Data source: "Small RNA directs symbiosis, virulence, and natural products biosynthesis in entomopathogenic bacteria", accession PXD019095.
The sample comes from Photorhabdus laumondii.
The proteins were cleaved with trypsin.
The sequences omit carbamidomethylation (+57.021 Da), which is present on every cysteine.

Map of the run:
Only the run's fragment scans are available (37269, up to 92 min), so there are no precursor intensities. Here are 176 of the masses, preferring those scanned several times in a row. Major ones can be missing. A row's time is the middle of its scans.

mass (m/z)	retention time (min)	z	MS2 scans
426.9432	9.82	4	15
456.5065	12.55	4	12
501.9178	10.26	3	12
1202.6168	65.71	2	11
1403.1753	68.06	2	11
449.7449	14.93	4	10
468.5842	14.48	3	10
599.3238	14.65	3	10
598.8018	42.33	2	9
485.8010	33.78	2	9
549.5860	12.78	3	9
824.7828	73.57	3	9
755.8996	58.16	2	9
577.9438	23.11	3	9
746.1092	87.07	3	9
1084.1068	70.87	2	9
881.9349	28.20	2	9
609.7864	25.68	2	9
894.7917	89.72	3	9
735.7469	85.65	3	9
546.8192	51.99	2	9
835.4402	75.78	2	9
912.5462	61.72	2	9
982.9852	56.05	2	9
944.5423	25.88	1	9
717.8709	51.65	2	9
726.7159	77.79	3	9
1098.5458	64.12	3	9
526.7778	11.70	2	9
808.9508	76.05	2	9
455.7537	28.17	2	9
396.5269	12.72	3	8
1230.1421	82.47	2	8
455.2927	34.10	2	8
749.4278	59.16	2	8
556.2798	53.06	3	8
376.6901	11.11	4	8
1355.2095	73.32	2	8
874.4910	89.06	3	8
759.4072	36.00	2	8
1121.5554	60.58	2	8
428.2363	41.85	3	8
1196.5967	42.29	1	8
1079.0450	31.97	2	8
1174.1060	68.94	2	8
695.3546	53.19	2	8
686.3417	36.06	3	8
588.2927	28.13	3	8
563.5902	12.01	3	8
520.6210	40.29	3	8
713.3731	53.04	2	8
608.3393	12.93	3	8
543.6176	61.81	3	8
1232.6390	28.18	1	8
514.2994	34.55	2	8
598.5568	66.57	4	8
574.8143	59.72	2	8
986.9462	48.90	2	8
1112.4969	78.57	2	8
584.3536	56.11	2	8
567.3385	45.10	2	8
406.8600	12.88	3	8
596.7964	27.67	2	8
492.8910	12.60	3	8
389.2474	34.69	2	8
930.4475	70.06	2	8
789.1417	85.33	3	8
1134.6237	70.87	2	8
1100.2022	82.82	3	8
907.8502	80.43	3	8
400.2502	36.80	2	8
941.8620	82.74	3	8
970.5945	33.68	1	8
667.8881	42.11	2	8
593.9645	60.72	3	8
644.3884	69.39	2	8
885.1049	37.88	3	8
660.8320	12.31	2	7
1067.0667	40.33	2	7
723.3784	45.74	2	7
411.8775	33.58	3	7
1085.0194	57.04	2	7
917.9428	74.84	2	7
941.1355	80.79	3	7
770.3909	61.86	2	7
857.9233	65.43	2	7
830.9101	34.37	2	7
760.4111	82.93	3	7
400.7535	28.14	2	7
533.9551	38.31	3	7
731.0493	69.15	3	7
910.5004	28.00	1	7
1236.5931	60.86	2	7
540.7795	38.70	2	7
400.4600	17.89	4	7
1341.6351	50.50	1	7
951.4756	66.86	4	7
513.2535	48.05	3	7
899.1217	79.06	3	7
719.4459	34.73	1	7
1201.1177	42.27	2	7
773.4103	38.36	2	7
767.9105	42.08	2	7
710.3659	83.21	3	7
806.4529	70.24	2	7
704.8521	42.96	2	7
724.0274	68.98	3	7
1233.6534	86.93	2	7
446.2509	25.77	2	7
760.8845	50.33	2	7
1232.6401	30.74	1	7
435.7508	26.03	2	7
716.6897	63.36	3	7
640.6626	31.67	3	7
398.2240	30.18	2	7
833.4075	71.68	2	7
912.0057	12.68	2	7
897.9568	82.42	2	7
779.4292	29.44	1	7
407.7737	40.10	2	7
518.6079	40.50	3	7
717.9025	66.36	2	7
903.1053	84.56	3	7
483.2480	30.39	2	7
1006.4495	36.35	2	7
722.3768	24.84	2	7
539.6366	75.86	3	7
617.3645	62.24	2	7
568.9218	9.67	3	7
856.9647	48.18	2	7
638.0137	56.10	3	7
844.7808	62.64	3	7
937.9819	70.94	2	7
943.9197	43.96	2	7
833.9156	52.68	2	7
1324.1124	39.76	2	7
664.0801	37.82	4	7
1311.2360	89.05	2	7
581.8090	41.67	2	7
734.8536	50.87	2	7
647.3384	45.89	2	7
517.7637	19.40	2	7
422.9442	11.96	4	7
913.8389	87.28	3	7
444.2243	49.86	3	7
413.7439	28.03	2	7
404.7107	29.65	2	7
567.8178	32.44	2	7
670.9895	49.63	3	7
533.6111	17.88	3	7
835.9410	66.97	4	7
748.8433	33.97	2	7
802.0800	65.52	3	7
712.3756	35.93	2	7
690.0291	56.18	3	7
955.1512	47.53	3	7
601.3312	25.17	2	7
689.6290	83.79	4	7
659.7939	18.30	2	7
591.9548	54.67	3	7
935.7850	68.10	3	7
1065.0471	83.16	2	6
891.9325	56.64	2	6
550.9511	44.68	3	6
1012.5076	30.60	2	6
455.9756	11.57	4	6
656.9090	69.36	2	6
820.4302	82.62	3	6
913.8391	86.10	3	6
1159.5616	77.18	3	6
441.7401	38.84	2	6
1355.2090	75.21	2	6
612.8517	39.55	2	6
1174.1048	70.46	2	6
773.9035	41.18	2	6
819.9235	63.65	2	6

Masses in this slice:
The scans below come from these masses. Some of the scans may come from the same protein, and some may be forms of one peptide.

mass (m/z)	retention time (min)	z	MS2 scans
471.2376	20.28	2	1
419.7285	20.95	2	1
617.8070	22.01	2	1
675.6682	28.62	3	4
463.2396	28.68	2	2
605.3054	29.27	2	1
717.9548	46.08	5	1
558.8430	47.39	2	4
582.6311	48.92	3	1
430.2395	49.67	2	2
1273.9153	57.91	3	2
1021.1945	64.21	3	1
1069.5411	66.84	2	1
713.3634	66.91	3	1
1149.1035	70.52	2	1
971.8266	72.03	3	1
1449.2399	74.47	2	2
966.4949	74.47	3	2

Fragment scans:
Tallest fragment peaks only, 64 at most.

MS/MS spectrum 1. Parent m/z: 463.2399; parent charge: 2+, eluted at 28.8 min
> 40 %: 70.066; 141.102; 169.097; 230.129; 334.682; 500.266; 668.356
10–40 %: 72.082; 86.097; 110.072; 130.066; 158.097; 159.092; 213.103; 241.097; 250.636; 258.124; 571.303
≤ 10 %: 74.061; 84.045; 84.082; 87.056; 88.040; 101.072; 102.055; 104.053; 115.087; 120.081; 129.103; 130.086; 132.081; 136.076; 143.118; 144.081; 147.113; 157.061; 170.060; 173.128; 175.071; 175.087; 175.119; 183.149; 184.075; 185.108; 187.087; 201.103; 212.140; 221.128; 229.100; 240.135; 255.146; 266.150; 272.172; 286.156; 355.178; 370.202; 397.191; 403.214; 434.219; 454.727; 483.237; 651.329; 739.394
Assignments: 70.066 = immonium P, 104.053 = immonium M, 141.102 = internal AP-CO, 159.092 = immonium W, 169.097 = internal AP, 175.119 = y1, 201.103 = internal PM-CO, 229.100 = internal PM, 230.129 = a2, 240.135 = internal APA, 250.636 = y4++, 255.146 = y2-NH3, 258.124 = b2, 266.150 = internal PAP, 272.172 = y2, 286.156 = y5++, 334.682 = y6++, 355.178 = b3, 370.202 = y7++, 397.191 = internal PAPM, 403.214 = y3, 454.727 = parent-NH3++, 483.237 = y4-NH3, 500.266 = y4, 571.303 = y5, 651.329 = y6-NH3, 668.356 = y6, 739.394 = y7
Ranked matches:
- WAPAPMPR | 99%
Source protein: Peptide chain release factor 3 (prfC, Q7MZN3)

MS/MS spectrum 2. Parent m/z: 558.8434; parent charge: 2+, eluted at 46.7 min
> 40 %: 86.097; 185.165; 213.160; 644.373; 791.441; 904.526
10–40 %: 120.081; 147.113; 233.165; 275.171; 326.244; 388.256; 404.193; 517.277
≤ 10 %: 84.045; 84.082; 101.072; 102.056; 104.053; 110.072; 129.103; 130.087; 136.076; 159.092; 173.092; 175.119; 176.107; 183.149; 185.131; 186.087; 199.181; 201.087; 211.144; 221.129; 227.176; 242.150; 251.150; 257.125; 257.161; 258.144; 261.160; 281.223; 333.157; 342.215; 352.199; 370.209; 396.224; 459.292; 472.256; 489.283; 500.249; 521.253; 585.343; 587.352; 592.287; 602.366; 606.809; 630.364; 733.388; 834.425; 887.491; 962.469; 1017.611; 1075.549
Assignments: 84.045 = immonium Q-NH3, 84.082 = immonium K-NH3, 86.097 = immonium L/I, 101.072 = immonium Q, 120.081 = immonium F, 129.103 = y1-H2O, 130.087 = y1-NH3, 147.113 = y1, 185.131 = internal AI, 185.165 = a2, 186.087 = internal GQ, 199.181 = internal LL-CO, 213.160 = b2, 227.176 = internal LL, 233.165 = internal LF-CO, 242.150 = internal IQ, 257.125 = internal GQA, 257.161 = y2-H2O, 258.144 = y2-NH3, 261.160 = internal LF, 275.171 = y2, 326.244 = b3, 333.157 = internal FGQ, 370.209 = internal GQAI, 388.256 = y3, 396.224 = y7++, 404.193 = internal FGQA, 459.292 = y4, 587.352 = y5, 644.373 = y6, 791.441 = y7, 887.491 = y8-NH3, 904.526 = y8, 1017.611 = y9
Ranked matches:
- VLLFGQAIQK | 99%
Source protein: Peptide chain release factor 3 (prfC, Q7MZN3)

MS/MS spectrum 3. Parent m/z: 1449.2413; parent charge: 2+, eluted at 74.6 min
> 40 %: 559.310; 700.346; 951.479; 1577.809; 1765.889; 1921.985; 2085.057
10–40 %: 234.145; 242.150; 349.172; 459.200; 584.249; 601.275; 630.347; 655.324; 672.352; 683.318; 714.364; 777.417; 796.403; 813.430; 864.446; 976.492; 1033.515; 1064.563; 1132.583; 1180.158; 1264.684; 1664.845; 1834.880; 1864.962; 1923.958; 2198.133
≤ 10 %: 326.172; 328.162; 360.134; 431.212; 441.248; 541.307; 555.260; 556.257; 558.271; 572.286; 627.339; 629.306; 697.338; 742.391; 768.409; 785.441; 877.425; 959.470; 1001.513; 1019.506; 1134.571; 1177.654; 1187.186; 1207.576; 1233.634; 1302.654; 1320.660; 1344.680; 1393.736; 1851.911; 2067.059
Assignments: 234.145 = y2, 242.150 = b3, 326.172 = internal PLD, 328.162 = internal GGNV, 349.172 = y3, 360.134 = internal MGGN, 559.310 = y5, 584.249 = b7-NH3, 601.275 = b7, 627.339 = internal PSESLL, 630.347 = y6, 672.352 = a8, 683.318 = b8-NH3, 700.346 = b8, 777.417 = y7, 785.441 = a9, 796.403 = b9-NH3, 813.430 = b9, 864.446 = y8, 951.479 = y9, 959.470 = b10-NH3, 976.492 = b10, 1033.515 = b11, 1064.563 = y10, 1132.583 = b12, 1177.654 = y11, 1233.634 = b13, 1264.684 = y12, 1302.654 = b14-H2O, 1320.660 = b14, 1393.736 = y13, 1577.809 = y15, 1664.845 = y16, 1765.889 = y17, 1864.962 = y18, 1921.985 = y19, 2085.057 = y20, 2198.133 = y21
Ranked matches:
- AAVMGGNVIYGVTSPSESLLSSFAPLDSK | 99%
Source protein: DUF4156 domain-containing protein (GPY51_18430, A0A6L9JPJ8)

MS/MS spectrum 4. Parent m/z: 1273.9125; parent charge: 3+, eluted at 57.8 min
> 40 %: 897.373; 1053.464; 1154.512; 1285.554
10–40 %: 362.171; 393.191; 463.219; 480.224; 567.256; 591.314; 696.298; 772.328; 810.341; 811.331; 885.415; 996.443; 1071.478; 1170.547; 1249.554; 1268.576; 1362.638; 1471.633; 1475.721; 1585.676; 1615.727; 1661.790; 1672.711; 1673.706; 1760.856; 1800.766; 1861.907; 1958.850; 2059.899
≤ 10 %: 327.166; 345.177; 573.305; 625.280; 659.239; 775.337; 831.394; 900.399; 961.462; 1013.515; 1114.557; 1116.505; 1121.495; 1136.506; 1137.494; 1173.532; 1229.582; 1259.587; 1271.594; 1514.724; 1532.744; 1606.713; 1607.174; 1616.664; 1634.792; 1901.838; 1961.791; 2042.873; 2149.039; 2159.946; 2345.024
Assignments: 327.166 = internal DTK-H2O, 345.177 = internal DTK, 362.171 = b3, 393.191 = y3, 463.219 = b4, 480.224 = y4, 567.256 = y5, 573.305 = b5-H2O, 591.314 = b5, 625.280 = b11++, 659.239 = internal PGSECQ, 696.298 = y6, 810.341 = y7, 811.331 = y7 13C, 831.394 = b15++, 897.373 = y8, 961.462 = b9, 996.443 = y9, 1053.464 = y10, 1121.495 = b10, 1136.506 = y11-H2O, 1137.494 = y11-NH3, 1154.512 = y11, 1249.554 = b11, 1259.587 = b23-NH3++, 1285.554 = y12, 1362.638 = b12, 1471.633 = y13, 1475.721 = b13, 1514.724 = b14-H2O, 1532.744 = b14, 1585.676 = y14, 1606.713 = y30-NH3++, 1661.790 = b15, 1672.711 = y15, 1673.706 = y15 13C, 1760.856 = b16, 1800.766 = y16, 1861.907 = b17, 1958.850 = y18, 2042.873 = y19-NH3, 2059.899 = y19, 2345.024 = y22
Ranked matches:
- FVDTKPGSECQLLGEVTGTQSNWMTGVSNESSSMR | 99%
Source protein: DUF4156 domain-containing protein (GPY51_18430, A0A6L9JPJ8)

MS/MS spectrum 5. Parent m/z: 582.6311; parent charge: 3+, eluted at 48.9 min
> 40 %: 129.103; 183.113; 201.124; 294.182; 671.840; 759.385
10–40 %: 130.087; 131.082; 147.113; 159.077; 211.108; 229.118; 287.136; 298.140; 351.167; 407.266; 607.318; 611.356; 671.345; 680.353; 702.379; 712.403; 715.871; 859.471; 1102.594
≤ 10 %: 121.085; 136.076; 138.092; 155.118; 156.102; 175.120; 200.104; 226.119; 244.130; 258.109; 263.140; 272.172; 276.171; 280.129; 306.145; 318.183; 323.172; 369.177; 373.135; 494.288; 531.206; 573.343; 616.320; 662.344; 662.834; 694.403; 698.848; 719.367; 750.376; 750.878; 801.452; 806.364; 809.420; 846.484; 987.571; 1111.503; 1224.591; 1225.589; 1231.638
Assignments: 129.103 = y1-H2O, 130.087 = y1-NH3, 131.082 = internal SA-CO, 147.113 = y1, 159.077 = internal SA, 200.104 = internal AQ, 201.124 = a2, 211.108 = b2-H2O, 229.118 = b2, 244.130 = internal DK, 258.109 = internal QE, 276.171 = y2-H2O, 287.136 = internal SAQ, 294.182 = y2, 298.140 = b3-H2O, 306.145 = internal FTG, 318.183 = internal GFI, 369.177 = b4-H2O, 373.135 = internal QED, 407.266 = y3, 494.288 = y8++, 607.318 = y10-H2O++, 611.356 = y5, 616.320 = y10++, 671.345 = y11-H2O++, 671.840 = y11-NH3++, 680.353 = y11++, 712.403 = y6, 715.871 = y12++, 750.376 = y13-H2O++, 750.878 = y13-NH3++, 759.385 = y13++, 859.471 = y7, 987.571 = y8, 1102.594 = y9, 1231.638 = y10
Ranked matches:
- EVSAQEDKFTGFIFK | 99%
Source protein: Peptide chain release factor 3 (prfC, Q7MZN3)

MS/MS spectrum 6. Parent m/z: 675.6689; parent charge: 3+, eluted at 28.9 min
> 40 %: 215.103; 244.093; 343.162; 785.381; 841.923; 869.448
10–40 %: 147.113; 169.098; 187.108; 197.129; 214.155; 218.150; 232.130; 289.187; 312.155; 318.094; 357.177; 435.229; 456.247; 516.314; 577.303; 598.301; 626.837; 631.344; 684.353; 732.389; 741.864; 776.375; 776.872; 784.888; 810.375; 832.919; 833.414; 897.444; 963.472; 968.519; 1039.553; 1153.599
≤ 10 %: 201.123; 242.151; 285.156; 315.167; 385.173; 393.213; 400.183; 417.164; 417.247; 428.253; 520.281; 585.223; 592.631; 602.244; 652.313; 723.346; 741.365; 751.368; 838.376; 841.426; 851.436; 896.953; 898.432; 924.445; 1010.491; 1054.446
Assignments: none
Ranked matches: no confident match
A peptide near this m/z would explain some peaks: VDQLSNDVNAVHTDVQAAK (3+, m/z 675.34): 147.113 = y1, 215.103 = b2, 218.150 = y2, 289.187 = y3, 343.162 = b3, 417.247 = y4, 456.247 = b4, 516.314 = y5, 631.344 = y6, 732.389 = y7, 869.448 = y8, 968.519 = y9, 1039.553 = y10, 1153.599 = y11

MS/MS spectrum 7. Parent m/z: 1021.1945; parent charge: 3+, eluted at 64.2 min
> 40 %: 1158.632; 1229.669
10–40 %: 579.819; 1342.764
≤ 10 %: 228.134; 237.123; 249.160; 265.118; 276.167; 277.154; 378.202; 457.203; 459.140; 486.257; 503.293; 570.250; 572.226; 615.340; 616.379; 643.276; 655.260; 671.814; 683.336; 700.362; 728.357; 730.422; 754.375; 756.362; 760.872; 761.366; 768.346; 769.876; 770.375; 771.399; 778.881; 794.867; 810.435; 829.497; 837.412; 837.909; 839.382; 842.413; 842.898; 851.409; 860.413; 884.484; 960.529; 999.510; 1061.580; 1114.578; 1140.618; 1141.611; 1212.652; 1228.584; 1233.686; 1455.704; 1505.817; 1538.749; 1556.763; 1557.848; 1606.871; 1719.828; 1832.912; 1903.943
Assignments: 228.134 = internal NL, 237.123 = b4++, 249.160 = internal YI-CO, 265.118 = internal TY, 276.167 = y2, 277.154 = internal YI, 378.202 = internal LTY, 503.293 = y4, 570.250 = b5-NH3, 579.819 = y10++, 615.340 = y11++, 616.379 = y5, 671.814 = b13++, 683.336 = b6-NH3, 700.362 = b6, 728.357 = b14++, 730.422 = y6, 754.375 = b7-NH3, 769.876 = b15-H2O++, 770.375 = b15-NH3++, 771.399 = b7, 778.881 = b15++, 829.497 = y7, 851.409 = b16-H2O++, 860.413 = b16++, 884.484 = b8, 960.529 = y8, 999.510 = b9, 1061.580 = y9, 1140.618 = y10-H2O, 1141.611 = y10-NH3, 1158.632 = y10, 1212.652 = y11-NH3, 1228.584 = b12, 1229.669 = y11, 1342.764 = y12, 1455.704 = b14, 1505.817 = y13, 1538.749 = b15-H2O, 1556.763 = b15, 1606.871 = y14, 1719.828 = b16, 1832.912 = b17, 1903.943 = b18
Ranked matches:
- KSEQNLALDGGDNLTYIAPTMVNLNLTR | 99%
Source protein: Peptide chain release factor 3 (prfC, Q7MZN3)

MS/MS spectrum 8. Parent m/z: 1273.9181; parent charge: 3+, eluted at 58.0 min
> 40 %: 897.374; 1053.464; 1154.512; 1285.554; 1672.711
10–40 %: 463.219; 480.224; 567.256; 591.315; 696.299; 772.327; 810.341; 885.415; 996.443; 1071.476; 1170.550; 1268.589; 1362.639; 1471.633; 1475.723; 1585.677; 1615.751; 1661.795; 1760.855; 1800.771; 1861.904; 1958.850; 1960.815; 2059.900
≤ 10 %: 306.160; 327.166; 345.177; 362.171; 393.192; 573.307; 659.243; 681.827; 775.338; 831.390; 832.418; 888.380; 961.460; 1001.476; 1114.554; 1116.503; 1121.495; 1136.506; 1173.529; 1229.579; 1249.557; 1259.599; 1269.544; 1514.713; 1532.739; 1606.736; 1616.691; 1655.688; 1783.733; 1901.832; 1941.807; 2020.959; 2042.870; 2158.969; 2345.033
Same precursor as scan 4 and at about the same time. Recurring here: scan 4's y12, y13, y14, y15, y16, y18, y19 and y22.
Assignments: 306.160 = y2, 327.166 = internal DTK-H2O, 345.177 = internal DTK, 362.171 = b3, 393.192 = y3, 463.219 = b4, 480.224 = y4, 567.256 = y5, 573.307 = b5-H2O, 591.315 = b5, 659.243 = internal PGSECQ, 681.827 = b12++, 696.299 = y6, 810.341 = y7, 831.390 = b15++, 832.418 = b8, 897.374 = y8, 961.460 = b9, 996.443 = y9, 1001.476 = b19-H2O++, 1053.464 = y10, 1071.476 = y20-NH3++, 1121.495 = b10, 1136.506 = y11-H2O, 1154.512 = y11, 1249.557 = b11, 1285.554 = y12, 1362.639 = b12, 1471.633 = y13, 1475.723 = b13, 1532.739 = b14, 1585.677 = y14, 1655.688 = y15-NH3, 1661.795 = b15, 1672.711 = y15, 1760.855 = b16, 1783.733 = y16-NH3, 1800.771 = y16, 1861.904 = b17, 1941.807 = y18-NH3, 1958.850 = y18, 2042.870 = y19-NH3, 2059.900 = y19, 2158.969 = y20, 2345.033 = y22
Ranked matches:
- FVDTKPGSECQLLGEVTGTQSNWMTGVSNESSSMR | 99%
Source protein: DUF4156 domain-containing protein (GPY51_18430, A0A6L9JPJ8)

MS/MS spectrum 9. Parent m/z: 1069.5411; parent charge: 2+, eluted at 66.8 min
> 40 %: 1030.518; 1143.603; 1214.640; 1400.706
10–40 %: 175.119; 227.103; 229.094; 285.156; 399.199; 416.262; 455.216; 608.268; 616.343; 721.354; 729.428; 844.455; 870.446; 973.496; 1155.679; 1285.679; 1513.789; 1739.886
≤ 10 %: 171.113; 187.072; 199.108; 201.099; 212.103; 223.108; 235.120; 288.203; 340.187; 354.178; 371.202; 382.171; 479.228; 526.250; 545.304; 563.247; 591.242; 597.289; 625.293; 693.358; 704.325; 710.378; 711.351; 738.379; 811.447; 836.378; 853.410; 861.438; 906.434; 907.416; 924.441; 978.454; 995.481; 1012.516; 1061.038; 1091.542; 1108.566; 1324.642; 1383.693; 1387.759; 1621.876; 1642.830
Assignments: 171.113 = b2, 175.119 = y1, 187.072 = internal DA, 199.108 = internal PE-CO, 201.099 = internal NN-CO, 212.103 = internal NP, 227.103 = internal PE, 229.094 = internal NN, 285.156 = b3, 288.203 = y2, 340.187 = internal PEL, 371.202 = a4, 382.171 = b4-NH3, 399.199 = b4, 416.262 = y3, 455.216 = internal PELD, 479.228 = b5-NH3, 526.250 = internal PELDA, 545.304 = y4, 597.289 = internal PELDAA, 608.268 = b6-NH3, 616.343 = y5, 625.293 = b6, 710.378 = a7, 721.354 = b7-NH3, 729.428 = y6, 738.379 = b7, 836.378 = b8-NH3, 844.455 = y7, 853.410 = b8, 861.438 = y16-H2O++, 870.446 = y16++, 906.434 = b9-H2O, 907.416 = b9-NH3, 924.441 = b9, 973.496 = y8, 978.454 = b10-NH3, 995.481 = b10, 1012.516 = y9-H2O, 1030.518 = y9, 1061.038 = parent-NH3++, 1091.542 = b11-NH3, 1108.566 = b11, 1143.603 = y10, 1214.640 = y11, 1285.679 = y12, 1400.706 = y13, 1513.789 = y14, 1642.830 = y15, 1739.886 = y16
Ranked matches:
- GLNNPELDAAIGEDLAEQLR | 99%
Source protein: Peptide chain release factor 3 (prfC, Q7MZN3)

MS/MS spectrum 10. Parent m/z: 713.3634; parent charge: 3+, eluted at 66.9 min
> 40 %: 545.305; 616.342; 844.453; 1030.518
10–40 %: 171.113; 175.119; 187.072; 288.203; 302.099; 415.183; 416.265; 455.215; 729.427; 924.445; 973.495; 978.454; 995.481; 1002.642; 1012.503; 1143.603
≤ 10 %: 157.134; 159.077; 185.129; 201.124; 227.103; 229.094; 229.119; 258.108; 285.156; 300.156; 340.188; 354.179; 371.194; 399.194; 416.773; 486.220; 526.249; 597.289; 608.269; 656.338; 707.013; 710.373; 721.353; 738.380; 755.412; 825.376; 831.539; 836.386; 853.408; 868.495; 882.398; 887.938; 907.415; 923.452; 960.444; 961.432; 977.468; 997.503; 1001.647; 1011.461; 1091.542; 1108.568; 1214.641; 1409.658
Same neutral mass as scan 9, in a different charge state and at about the same time. Recurring here: that scan's y4, y5, y6, y7, y8, y9, y10 and y11.
Assignments: 157.134 = internal AI-CO, 159.077 = internal DA-CO, 171.113 = b2, 175.119 = y1, 185.129 = internal AI, 187.072 = internal DA, 201.124 = internal LD-CO, 227.103 = internal PE, 229.094 = internal NN, 229.119 = internal LD, 258.108 = internal EQ, 285.156 = b3, 288.203 = y2, 300.156 = internal LDA, 302.099 = internal GED, 340.188 = internal PEL, 371.194 = internal EQL, 415.183 = internal IGED, 416.265 = y3, 455.215 = internal PELD, 526.249 = internal PELDA, 545.305 = y4, 597.289 = internal PELDAA, 608.269 = b6-NH3, 616.342 = y5, 721.353 = b7-NH3, 729.427 = y6, 738.380 = b7, 836.386 = b8-NH3, 844.453 = y7, 853.408 = b8, 907.415 = b9-NH3, 924.445 = b9, 973.495 = y8, 977.468 = b10-H2O, 978.454 = b10-NH3, 995.481 = b10, 1012.503 = y9-H2O, 1030.518 = y9, 1091.542 = b11-NH3, 1108.568 = b11, 1143.603 = y10, 1214.641 = y11, 1409.658 = b14
Ranked matches:
- GLNNPELDAAIGEDLAEQLR | 99%
Source protein: Peptide chain release factor 3 (prfC, Q7MZN3)

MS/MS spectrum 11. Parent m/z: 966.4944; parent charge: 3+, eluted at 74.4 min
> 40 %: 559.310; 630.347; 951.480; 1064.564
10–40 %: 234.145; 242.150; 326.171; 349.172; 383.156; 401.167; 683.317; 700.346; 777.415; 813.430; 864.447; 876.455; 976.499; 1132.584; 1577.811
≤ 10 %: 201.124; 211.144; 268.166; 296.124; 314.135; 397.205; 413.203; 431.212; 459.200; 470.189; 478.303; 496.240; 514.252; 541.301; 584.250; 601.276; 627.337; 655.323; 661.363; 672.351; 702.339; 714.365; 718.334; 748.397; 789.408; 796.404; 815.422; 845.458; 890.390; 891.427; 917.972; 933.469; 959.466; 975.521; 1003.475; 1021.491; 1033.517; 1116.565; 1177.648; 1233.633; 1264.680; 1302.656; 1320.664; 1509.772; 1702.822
The same neutral mass as scan 3, at another charge and at about the same time. Recurring here: scan 3's y6, y7, y8, y9, y10, y11, y12 and y15.
Assignments: 201.124 = internal VT, 211.144 = internal PL, 234.145 = y2, 242.150 = b3, 296.124 = internal PSE-H2O, 314.135 = internal PSE, 326.171 = internal PLD, 349.172 = y3, 397.205 = internal APLD, 401.167 = internal SPSE, 413.203 = internal PLDS, 514.252 = internal PSESL, 541.301 = y5-H2O, 559.310 = y5, 584.250 = b7-NH3, 601.276 = b7, 627.337 = internal PSESLL, 630.347 = y6, 672.351 = a8, 683.317 = b8-NH3, 700.346 = b8, 777.415 = y7, 789.408 = y15++, 796.404 = b9-NH3, 813.430 = b9, 864.447 = y8, 933.469 = y9-H2O, 951.480 = y9, 959.466 = b10-NH3, 976.499 = b10, 1033.517 = b11, 1064.564 = y10, 1132.584 = b12, 1177.648 = y11, 1233.633 = b13, 1264.680 = y12, 1302.656 = b14-H2O, 1320.664 = b14, 1577.811 = y15, 1702.822 = b18-H2O
Ranked matches:
- AAVMGGNVIYGVTSPSESLLSSFAPLDSK | 99%
Source protein: DUF4156 domain-containing protein (GPY51_18430, A0A6L9JPJ8)

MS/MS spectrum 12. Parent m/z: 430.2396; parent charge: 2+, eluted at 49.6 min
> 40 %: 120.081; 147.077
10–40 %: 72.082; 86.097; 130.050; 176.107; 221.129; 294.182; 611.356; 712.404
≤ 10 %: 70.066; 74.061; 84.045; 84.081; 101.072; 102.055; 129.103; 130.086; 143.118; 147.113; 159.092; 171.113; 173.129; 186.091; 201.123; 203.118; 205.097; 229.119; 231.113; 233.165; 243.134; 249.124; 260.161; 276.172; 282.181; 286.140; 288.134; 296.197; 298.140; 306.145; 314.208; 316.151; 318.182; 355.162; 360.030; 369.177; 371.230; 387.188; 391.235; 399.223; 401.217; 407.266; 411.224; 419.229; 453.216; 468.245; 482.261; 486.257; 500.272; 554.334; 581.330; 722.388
Relative to scan 5, this peptide measures about 886.41 Da lighter. The peaks in common include scan 5's y1, y2, y3, y5 and y6.
Assignments: 74.061 = immonium T, 84.081 = immonium K-NH3, 86.097 = immonium L/I, 120.081 = immonium F, 129.103 = y1-H2O, 130.086 = y1-NH3, 147.113 = y1, 205.097 = internal GF, 221.129 = a2, 231.113 = b2-H2O, 249.124 = b2, 276.172 = y2-H2O, 288.134 = b3-H2O, 294.182 = y2, 306.145 = b3, 318.182 = internal GFI, 407.266 = y3, 419.229 = internal TGFI, 453.216 = b4, 554.334 = y4, 611.356 = y5, 712.404 = y6
Ranked matches:
- FTGFIFK | 99%
Source protein: Peptide chain release factor 3 (prfC, Q7MZN3)

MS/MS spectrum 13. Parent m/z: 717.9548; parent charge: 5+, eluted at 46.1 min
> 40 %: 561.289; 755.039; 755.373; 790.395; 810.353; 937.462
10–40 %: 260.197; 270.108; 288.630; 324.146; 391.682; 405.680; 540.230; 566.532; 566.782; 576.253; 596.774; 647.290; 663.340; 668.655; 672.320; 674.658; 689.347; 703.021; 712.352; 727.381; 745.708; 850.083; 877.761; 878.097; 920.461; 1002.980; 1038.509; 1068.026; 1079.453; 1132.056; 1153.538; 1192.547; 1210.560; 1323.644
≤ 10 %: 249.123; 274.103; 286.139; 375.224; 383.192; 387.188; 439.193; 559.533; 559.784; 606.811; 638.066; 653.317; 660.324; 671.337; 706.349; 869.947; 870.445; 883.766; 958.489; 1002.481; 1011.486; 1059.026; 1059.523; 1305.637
Assignments: 249.123 = internal TF, 260.197 = y2, 270.108 = internal PGD, 274.103 = internal GDT, 286.139 = internal GDI, 288.630 = b5++, 324.146 = b6++, 375.224 = y3, 383.192 = internal PGDI, 387.188 = y7-NH3++, 405.680 = b7++, 439.193 = b4, 540.230 = b10++, 561.289 = y5, 576.253 = b5, 596.774 = b11++, 647.290 = b6, 653.317 = b12++, 671.337 = y6-H2O, 672.320 = y6-NH3, 674.658 = b19+++, 689.347 = y6, 712.352 = b20+++, 755.039 = b21+++, 755.373 = b21+++ 13C, 790.395 = y7, 810.353 = b7, 850.083 = b24+++, 883.766 = b25+++, 937.462 = y8, 1002.481 = b19-H2O++, 1002.980 = b19-H2O++ 13C, 1011.486 = b19++, 1038.509 = y9, 1059.026 = b20-H2O++, 1059.523 = b20-H2O++ 13C, 1068.026 = b20++, 1079.453 = b10, 1132.056 = b21++, 1153.538 = y10, 1192.547 = b11, 1210.560 = y11, 1323.644 = y12
Ranked matches:
- SHVDHAYPGDIIGLHNHGTIQIGDTFTQGEDLK | 99%
Source protein: Peptide chain release factor 3 (prfC, Q7MZN3)

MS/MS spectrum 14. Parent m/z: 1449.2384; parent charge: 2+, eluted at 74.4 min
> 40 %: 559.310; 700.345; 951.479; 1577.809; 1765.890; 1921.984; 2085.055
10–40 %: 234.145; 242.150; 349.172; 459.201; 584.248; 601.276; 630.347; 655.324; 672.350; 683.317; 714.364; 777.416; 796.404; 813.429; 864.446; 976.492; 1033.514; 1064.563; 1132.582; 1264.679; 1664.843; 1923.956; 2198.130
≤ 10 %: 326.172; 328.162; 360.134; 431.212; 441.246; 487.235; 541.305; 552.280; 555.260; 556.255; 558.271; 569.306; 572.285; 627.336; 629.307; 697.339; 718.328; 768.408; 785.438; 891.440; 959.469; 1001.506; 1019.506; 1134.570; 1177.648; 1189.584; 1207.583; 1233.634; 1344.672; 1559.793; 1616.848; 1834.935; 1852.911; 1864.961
Same neutral mass as scan 11, in a different charge state and at about the same time. The peaks in common include scan 11's y6, y7, y8, y9, y10, y11, y12 and y15.
Assignments: 234.145 = y2, 242.150 = b3, 326.172 = internal PLD, 328.162 = internal GGNV, 349.172 = y3, 360.134 = internal MGGN, 487.235 = b6, 559.310 = y5, 584.248 = b7-NH3, 601.276 = b7, 627.336 = internal PSESLL, 630.347 = y6, 672.350 = a8, 683.317 = b8-NH3, 700.345 = b8, 777.416 = y7, 785.438 = a9, 796.404 = b9-NH3, 813.429 = b9, 864.446 = y8, 951.479 = y9, 959.469 = b10-NH3, 976.492 = b10, 1033.514 = b11, 1064.563 = y10, 1132.582 = b12, 1177.648 = y11, 1233.634 = b13, 1264.679 = y12, 1559.793 = y15-H2O, 1577.809 = y15, 1664.843 = y16, 1765.890 = y17, 1864.961 = y18, 1921.984 = y19, 2085.055 = y20, 2198.130 = y21
Ranked matches:
- AAVMGGNVIYGVTSPSESLLSSFAPLDSK | 99%
Source protein: DUF4156 domain-containing protein (GPY51_18430, A0A6L9JPJ8)

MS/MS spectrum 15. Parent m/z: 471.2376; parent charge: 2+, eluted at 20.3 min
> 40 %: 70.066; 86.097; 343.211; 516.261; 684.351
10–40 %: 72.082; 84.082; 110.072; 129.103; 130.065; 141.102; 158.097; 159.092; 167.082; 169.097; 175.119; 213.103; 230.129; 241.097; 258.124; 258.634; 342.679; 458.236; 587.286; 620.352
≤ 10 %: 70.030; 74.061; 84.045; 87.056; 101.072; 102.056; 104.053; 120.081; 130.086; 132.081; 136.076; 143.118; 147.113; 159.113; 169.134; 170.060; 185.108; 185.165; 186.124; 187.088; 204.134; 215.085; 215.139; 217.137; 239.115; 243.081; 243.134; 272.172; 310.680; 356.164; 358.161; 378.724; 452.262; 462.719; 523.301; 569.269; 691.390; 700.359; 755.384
Relative to scan 1, the neutral mass is about 16.00 Da heavier. Recurring here: scan 1's b2, y1 and y2. Moved by the same mass, divided by the ion's charge: scan 1's y4 to 516.261, y4++ to 258.634, y6 to 684.351, y6++ to 342.679, y7 to 755.384.
Assignments: 70.066 = immonium P, 104.053 = immonium M, 159.092 = immonium W, 175.119 = y1, 230.129 = a2, 258.124 = b2, 258.634 = y4++, 272.172 = y2, 310.680 = y6-CH4SO++, 342.679 = y6++, 452.262 = y4-CH4SO, 516.261 = y4, 523.301 = y5-CH4SO, 620.352 = y6-CH4SO, 684.351 = y6, 691.390 = y7-CH4SO, 755.384 = y7
Ranked matches:
- WAPAPM[+15.9949]PR | 99%
Source protein: Peptide chain release factor 3 (prfC, Q7MZN3)

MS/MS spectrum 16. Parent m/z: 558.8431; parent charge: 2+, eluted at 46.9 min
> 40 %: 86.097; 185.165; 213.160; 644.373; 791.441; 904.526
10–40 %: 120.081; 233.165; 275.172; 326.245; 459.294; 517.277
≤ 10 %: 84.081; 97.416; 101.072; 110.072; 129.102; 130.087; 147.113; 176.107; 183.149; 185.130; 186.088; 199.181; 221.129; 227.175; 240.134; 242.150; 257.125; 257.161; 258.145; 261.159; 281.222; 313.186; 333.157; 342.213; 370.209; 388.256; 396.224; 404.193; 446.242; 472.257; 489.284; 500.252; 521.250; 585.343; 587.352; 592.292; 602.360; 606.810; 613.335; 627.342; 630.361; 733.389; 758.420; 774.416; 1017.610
The same precursor as scan 2 and at about the same time. The peaks in common include that scan's y3, y4, y5, y6, y7, y7++, y8 and y9.
Assignments: 84.081 = immonium K-NH3, 86.097 = immonium L/I, 101.072 = immonium Q, 120.081 = immonium F, 129.102 = y1-H2O, 130.087 = y1-NH3, 147.113 = y1, 185.130 = internal AI, 185.165 = a2, 186.088 = internal GQ, 199.181 = internal LL-CO, 213.160 = b2, 227.175 = internal LL, 233.165 = internal LF-CO, 242.150 = internal IQ, 257.125 = internal GQA, 257.161 = y2-H2O, 258.145 = y2-NH3, 261.159 = internal LF, 275.172 = y2, 313.186 = internal QAI, 326.245 = b3, 333.157 = internal FGQ, 370.209 = internal GQAI, 388.256 = y3, 396.224 = y7++, 404.193 = internal FGQA, 446.242 = internal LFGQ, 459.294 = y4, 587.352 = y5, 627.342 = y6-NH3, 644.373 = y6, 774.416 = y7-NH3, 791.441 = y7, 904.526 = y8, 1017.610 = y9
Ranked matches:
- VLLFGQAIQK | 99%
Source protein: Peptide chain release factor 3 (prfC, Q7MZN3)

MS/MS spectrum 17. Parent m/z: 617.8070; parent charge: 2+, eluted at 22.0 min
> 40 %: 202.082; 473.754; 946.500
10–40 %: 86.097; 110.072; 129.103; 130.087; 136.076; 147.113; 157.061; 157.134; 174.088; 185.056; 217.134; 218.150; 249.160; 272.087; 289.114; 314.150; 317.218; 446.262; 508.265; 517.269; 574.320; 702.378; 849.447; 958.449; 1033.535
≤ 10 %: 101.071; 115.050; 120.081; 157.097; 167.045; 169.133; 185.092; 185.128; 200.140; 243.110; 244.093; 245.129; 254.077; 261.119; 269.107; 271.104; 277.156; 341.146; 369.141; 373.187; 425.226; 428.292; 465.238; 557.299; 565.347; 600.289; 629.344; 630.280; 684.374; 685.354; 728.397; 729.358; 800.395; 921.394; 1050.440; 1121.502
Assignments: 101.071 = immonium Q, 120.081 = immonium F, 129.103 = y1-H2O, 130.087 = y1-NH3, 147.113 = y1, 157.097 = internal SP-CO, 174.088 = a2, 185.056 = b2-NH3, 185.092 = internal SP, 200.140 = y2-H2O, 202.082 = b2, 217.134 = internal PF-CO, 218.150 = y2, 245.129 = internal PF, 261.119 = a3, 271.104 = b3-H2O, 272.087 = b3-NH3, 289.114 = b3, 317.218 = y3, 369.141 = b4-NH3, 373.187 = internal PFQ, 425.226 = y7++, 446.262 = y4, 465.238 = y8-NH3++, 473.754 = y8++, 508.265 = y9-H2O++, 517.269 = y9++, 557.299 = y5-NH3, 574.320 = y5, 630.280 = internal PFQQE, 684.374 = y6-H2O, 685.354 = y6-NH3, 702.378 = y6, 729.358 = internal PFQQEV, 849.447 = y7, 946.500 = y8, 1033.535 = y9
Ranked matches:
- SNSPFQQEVAK | 99%
Source protein: Peptide chain release factor 3 (prfC, Q7MZN3)

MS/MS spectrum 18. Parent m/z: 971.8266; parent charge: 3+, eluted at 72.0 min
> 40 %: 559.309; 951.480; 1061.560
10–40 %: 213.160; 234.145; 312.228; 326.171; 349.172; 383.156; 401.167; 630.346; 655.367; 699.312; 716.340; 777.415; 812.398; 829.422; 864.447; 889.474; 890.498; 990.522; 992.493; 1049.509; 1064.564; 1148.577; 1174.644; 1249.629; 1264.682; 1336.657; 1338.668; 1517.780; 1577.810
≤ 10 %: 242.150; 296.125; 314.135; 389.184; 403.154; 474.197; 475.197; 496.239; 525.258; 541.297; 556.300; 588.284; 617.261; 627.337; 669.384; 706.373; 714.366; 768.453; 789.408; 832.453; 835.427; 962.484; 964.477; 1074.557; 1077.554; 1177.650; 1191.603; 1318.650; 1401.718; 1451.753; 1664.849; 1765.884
Against scan 3, the neutral mass is about 15.99 Da heavier. Recurring here: that scan's y8, y9, y10, y11, y12, y15, y16 and y17. Moved by the same mass: scan 3's b8 to 716.340, b9 to 829.422, b10 to 992.493, b11 to 1049.509, b12 to 1148.577.
Assignments: 213.160 = internal VI, 234.145 = y2, 242.150 = b3, 296.125 = internal PSE-H2O, 314.135 = internal PSE, 326.171 = internal PLD, 349.172 = y3, 389.184 = b4, 401.167 = internal SPSE, 541.297 = y5-H2O, 559.309 = y5, 627.337 = internal PSESLL, 630.346 = y6, 699.312 = b8-NH3, 716.340 = b8, 777.415 = y7, 789.408 = y15++, 812.398 = b9-NH3, 829.422 = b9, 864.447 = y8, 951.480 = y9, 992.493 = b10, 1049.509 = b11, 1064.564 = y10, 1148.577 = b12, 1177.650 = y11, 1249.629 = b13, 1264.682 = y12, 1318.650 = b14-H2O, 1336.657 = b14, 1577.810 = y15, 1664.849 = y16, 1765.884 = y17
Ranked matches:
- AAVM[+15.9949]GGNVIYGVTSPSESLLSSFAPLDSK | 99%
Source protein: DUF4156 domain-containing protein (GPY51_18430, A0A6L9JPJ8)

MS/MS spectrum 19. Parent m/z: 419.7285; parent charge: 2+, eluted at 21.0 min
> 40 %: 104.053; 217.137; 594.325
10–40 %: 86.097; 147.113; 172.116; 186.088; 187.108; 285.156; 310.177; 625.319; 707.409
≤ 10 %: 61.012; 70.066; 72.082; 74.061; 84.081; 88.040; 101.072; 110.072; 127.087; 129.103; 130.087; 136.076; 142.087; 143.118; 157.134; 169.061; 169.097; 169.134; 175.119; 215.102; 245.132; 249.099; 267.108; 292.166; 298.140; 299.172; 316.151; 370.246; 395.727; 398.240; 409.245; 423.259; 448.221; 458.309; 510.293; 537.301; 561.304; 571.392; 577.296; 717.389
Assignments: 72.082 = immonium V, 84.081 = immonium K-NH3, 86.097 = immonium L/I, 101.072 = immonium Q, 104.053 = immonium M, 129.103 = y1-H2O, 130.087 = y1-NH3, 136.076 = immonium Y, 147.113 = y1, 186.088 = internal GQ, 217.137 = a2, 245.132 = b2, 285.156 = internal GQV, 292.166 = y2-H2O, 299.172 = internal IGQ, 310.177 = y2, 398.240 = internal IGQV, 409.245 = y3, 448.221 = internal GQVY, 537.301 = y4, 577.296 = y5-NH3, 594.325 = y5, 707.409 = y6
Ranked matches:
- MIGQVYK | 99%
Source protein: DUF4156 domain-containing protein (GPY51_18430, A0A6L9JPJ8)

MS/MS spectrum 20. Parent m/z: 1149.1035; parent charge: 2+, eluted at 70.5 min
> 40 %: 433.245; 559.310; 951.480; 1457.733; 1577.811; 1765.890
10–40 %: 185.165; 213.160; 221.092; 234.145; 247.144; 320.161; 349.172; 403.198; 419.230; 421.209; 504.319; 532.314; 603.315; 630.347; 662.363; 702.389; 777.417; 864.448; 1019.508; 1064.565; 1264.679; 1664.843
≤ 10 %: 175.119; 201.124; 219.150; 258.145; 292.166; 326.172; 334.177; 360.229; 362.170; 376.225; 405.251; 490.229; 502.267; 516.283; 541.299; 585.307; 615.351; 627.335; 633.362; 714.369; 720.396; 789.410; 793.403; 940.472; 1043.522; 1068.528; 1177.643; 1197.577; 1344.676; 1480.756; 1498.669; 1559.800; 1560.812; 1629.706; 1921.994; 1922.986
Relative to scan 11, the neutral mass is about 600.27 Da lighter. The peaks in common include that scan's y7, y8, y9, y10, y11, y12, y15 and y15++. Moved by the same mass: scan 11's b9 to 213.160 (b2 here), b10 to 376.225 (b3 here), b11 to 433.245 (b4 here), b12 to 532.314 (b5 here), b13 to 633.362 (b6 here).
Assignments: 185.165 = a2, 201.124 = internal VT, 213.160 = b2, 221.092 = internal YG, 234.145 = y2, 258.145 = internal GVT, 320.161 = internal YGV, 326.172 = internal PLD, 334.177 = internal IYG, 349.172 = y3, 376.225 = b3, 403.198 = internal SFAP, 405.251 = a4, 421.209 = internal YGVT, 433.245 = b4, 504.319 = a5, 532.314 = b5, 541.299 = y5-H2O, 559.310 = y5, 615.351 = b6-H2O, 627.335 = internal PSESLL, 630.347 = y6, 633.362 = b6, 702.389 = b7-H2O, 720.396 = b7, 777.417 = y7, 789.410 = y15++, 864.448 = y8, 951.480 = y9, 1064.565 = y10, 1177.643 = y11, 1264.679 = y12, 1480.756 = y14, 1559.800 = y15-H2O, 1560.812 = y15-H2O 13C, 1577.811 = y15, 1664.843 = y16, 1765.890 = y17, 1921.994 = y19, 1922.986 = y19 13C
Ranked matches:
- VIYGVTSPSESLLSSFAPLDSK | 99%
Source protein: DUF4156 domain-containing protein (GPY51_18430, A0A6L9JPJ8)

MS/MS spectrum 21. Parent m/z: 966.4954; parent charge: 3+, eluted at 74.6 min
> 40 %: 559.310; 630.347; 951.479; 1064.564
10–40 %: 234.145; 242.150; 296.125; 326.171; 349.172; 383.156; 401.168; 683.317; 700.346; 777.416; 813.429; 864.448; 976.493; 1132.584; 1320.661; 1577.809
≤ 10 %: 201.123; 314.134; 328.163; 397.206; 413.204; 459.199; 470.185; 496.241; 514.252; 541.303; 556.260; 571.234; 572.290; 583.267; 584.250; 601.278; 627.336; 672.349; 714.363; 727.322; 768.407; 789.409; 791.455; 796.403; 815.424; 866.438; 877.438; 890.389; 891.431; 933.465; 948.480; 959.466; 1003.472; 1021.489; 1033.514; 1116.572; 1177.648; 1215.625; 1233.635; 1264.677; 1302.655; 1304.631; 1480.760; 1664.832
The same neutral mass as scan 14, in a different charge state and at about the same time. Recurring here: that scan's y7, y8, y9, y10, y11, y12, y15 and y16.
Assignments: 201.123 = internal VT, 234.145 = y2, 242.150 = b3, 296.125 = internal PSE-H2O, 314.134 = internal PSE, 326.171 = internal PLD, 328.163 = internal GGNV, 349.172 = y3, 397.206 = internal APLD, 401.168 = internal SPSE, 413.204 = internal PLDS, 514.252 = internal PSESL, 541.303 = y5-H2O, 559.310 = y5, 583.267 = b7-H2O, 584.250 = b7-NH3, 601.278 = b7, 627.336 = internal PSESLL, 630.347 = y6, 672.349 = a8, 683.317 = b8-NH3, 700.346 = b8, 777.416 = y7, 789.409 = y15++, 796.403 = b9-NH3, 813.429 = b9, 864.448 = y8, 933.465 = y9-H2O, 951.479 = y9, 959.466 = b10-NH3, 976.493 = b10, 1033.514 = b11, 1064.564 = y10, 1132.584 = b12, 1177.648 = y11, 1215.625 = b13-H2O, 1233.635 = b13, 1264.677 = y12, 1302.655 = b14-H2O, 1320.661 = b14, 1480.760 = y14, 1577.809 = y15, 1664.832 = y16
Ranked matches:
- AAVMGGNVIYGVTSPSESLLSSFAPLDSK | 99%
Source protein: DUF4156 domain-containing protein (GPY51_18430, A0A6L9JPJ8)

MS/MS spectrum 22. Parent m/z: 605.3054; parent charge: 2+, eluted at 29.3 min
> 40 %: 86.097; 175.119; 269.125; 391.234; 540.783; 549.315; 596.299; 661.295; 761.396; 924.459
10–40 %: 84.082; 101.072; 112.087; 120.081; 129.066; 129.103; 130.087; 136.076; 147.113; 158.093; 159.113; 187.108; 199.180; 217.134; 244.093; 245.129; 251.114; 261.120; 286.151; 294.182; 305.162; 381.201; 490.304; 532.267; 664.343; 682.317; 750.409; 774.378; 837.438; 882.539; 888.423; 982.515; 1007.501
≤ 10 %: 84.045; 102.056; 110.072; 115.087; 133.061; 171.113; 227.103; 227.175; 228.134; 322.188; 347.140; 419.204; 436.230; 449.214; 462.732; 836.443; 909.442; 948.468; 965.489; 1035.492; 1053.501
Assignments: 84.045 = immonium E-H2O, 86.097 = immonium L/I, 102.056 = a1, 112.087 = immonium R-NH3, 120.081 = immonium F, 136.076 = immonium Y, 158.093 = y1-NH3, 175.119 = y1, 228.134 = internal IN, 261.120 = internal YP, 269.125 = b2-NH3, 286.151 = b2, 305.162 = y2-NH3, 322.188 = y2, 381.201 = y6++, 419.204 = y3-NH3, 436.230 = y3, 449.214 = b3, 462.732 = y7++, 540.783 = y8++, 549.315 = y4, 596.299 = parent-H2O++, 661.295 = b5, 664.343 = y5, 761.396 = y6, 774.378 = b6, 888.423 = b7, 924.459 = y7, 1007.501 = a8, 1035.492 = b8
Ranked matches:
- ERYPDINFR | 99%
Source protein: Peptide chain release factor 3 (prfC, Q7MZN3)

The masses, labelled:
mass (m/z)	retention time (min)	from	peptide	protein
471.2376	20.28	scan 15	WAPAPM[+15.9949]PR	prfC
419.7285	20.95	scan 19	MIGQVYK	DUF4156 domain-containing protein (A0A6L9JPJ8)
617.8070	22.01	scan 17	SNSPFQQEVAK	prfC
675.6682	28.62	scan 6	not assigned	-
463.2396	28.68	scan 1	WAPAPMPR	prfC
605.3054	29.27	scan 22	ERYPDINFR	prfC
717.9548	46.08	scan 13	SHVDHAYPGDIIGLHNHGTIQIGDTFTQGEDLK	prfC
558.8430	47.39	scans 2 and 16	VLLFGQAIQK	prfC
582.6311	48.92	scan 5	EVSAQEDKFTGFIFK	prfC
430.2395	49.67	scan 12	FTGFIFK	prfC
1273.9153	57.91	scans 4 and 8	FVDTKPGSECQLLGEVTGTQSNWMTGVSNESSSMR	DUF4156 domain-containing protein (A0A6L9JPJ8)
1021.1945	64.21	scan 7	KSEQNLALDGGDNLTYIAPTMVNLNLTR	prfC
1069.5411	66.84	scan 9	GLNNPELDAAIGEDLAEQLR	prfC
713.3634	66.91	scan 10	GLNNPELDAAIGEDLAEQLR	prfC
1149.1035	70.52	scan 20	VIYGVTSPSESLLSSFAPLDSK	DUF4156 domain-containing protein (A0A6L9JPJ8)
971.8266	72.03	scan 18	AAVM[+15.9949]GGNVIYGVTSPSESLLSSFAPLDSK	DUF4156 domain-containing protein (A0A6L9JPJ8)
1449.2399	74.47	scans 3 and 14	AAVMGGNVIYGVTSPSESLLSSFAPLDSK	DUF4156 domain-containing protein (A0A6L9JPJ8)
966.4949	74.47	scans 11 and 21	AAVMGGNVIYGVTSPSESLLSSFAPLDSK	DUF4156 domain-containing protein (A0A6L9JPJ8)

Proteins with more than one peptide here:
- Scans 1, 2, 5, 7, 9, 10, 12, 13, 15, 16, 17 and 22: 9 peptides of Peptide chain release factor 3 (prfC, Q7MZN3). These scans cover residues 2-12, 33-42, 209-228, 275-282, 288-302, 354-386 and 488-524 of its 529 residues.
- Scans 3, 4, 8, 11, 14, 18, 19, 20 and 21: 4 peptides of DUF4156 domain-containing protein (GPY51_18430, A0A6L9JPJ8). These scans cover residues 33-67 and 77-112 of its 114 residues.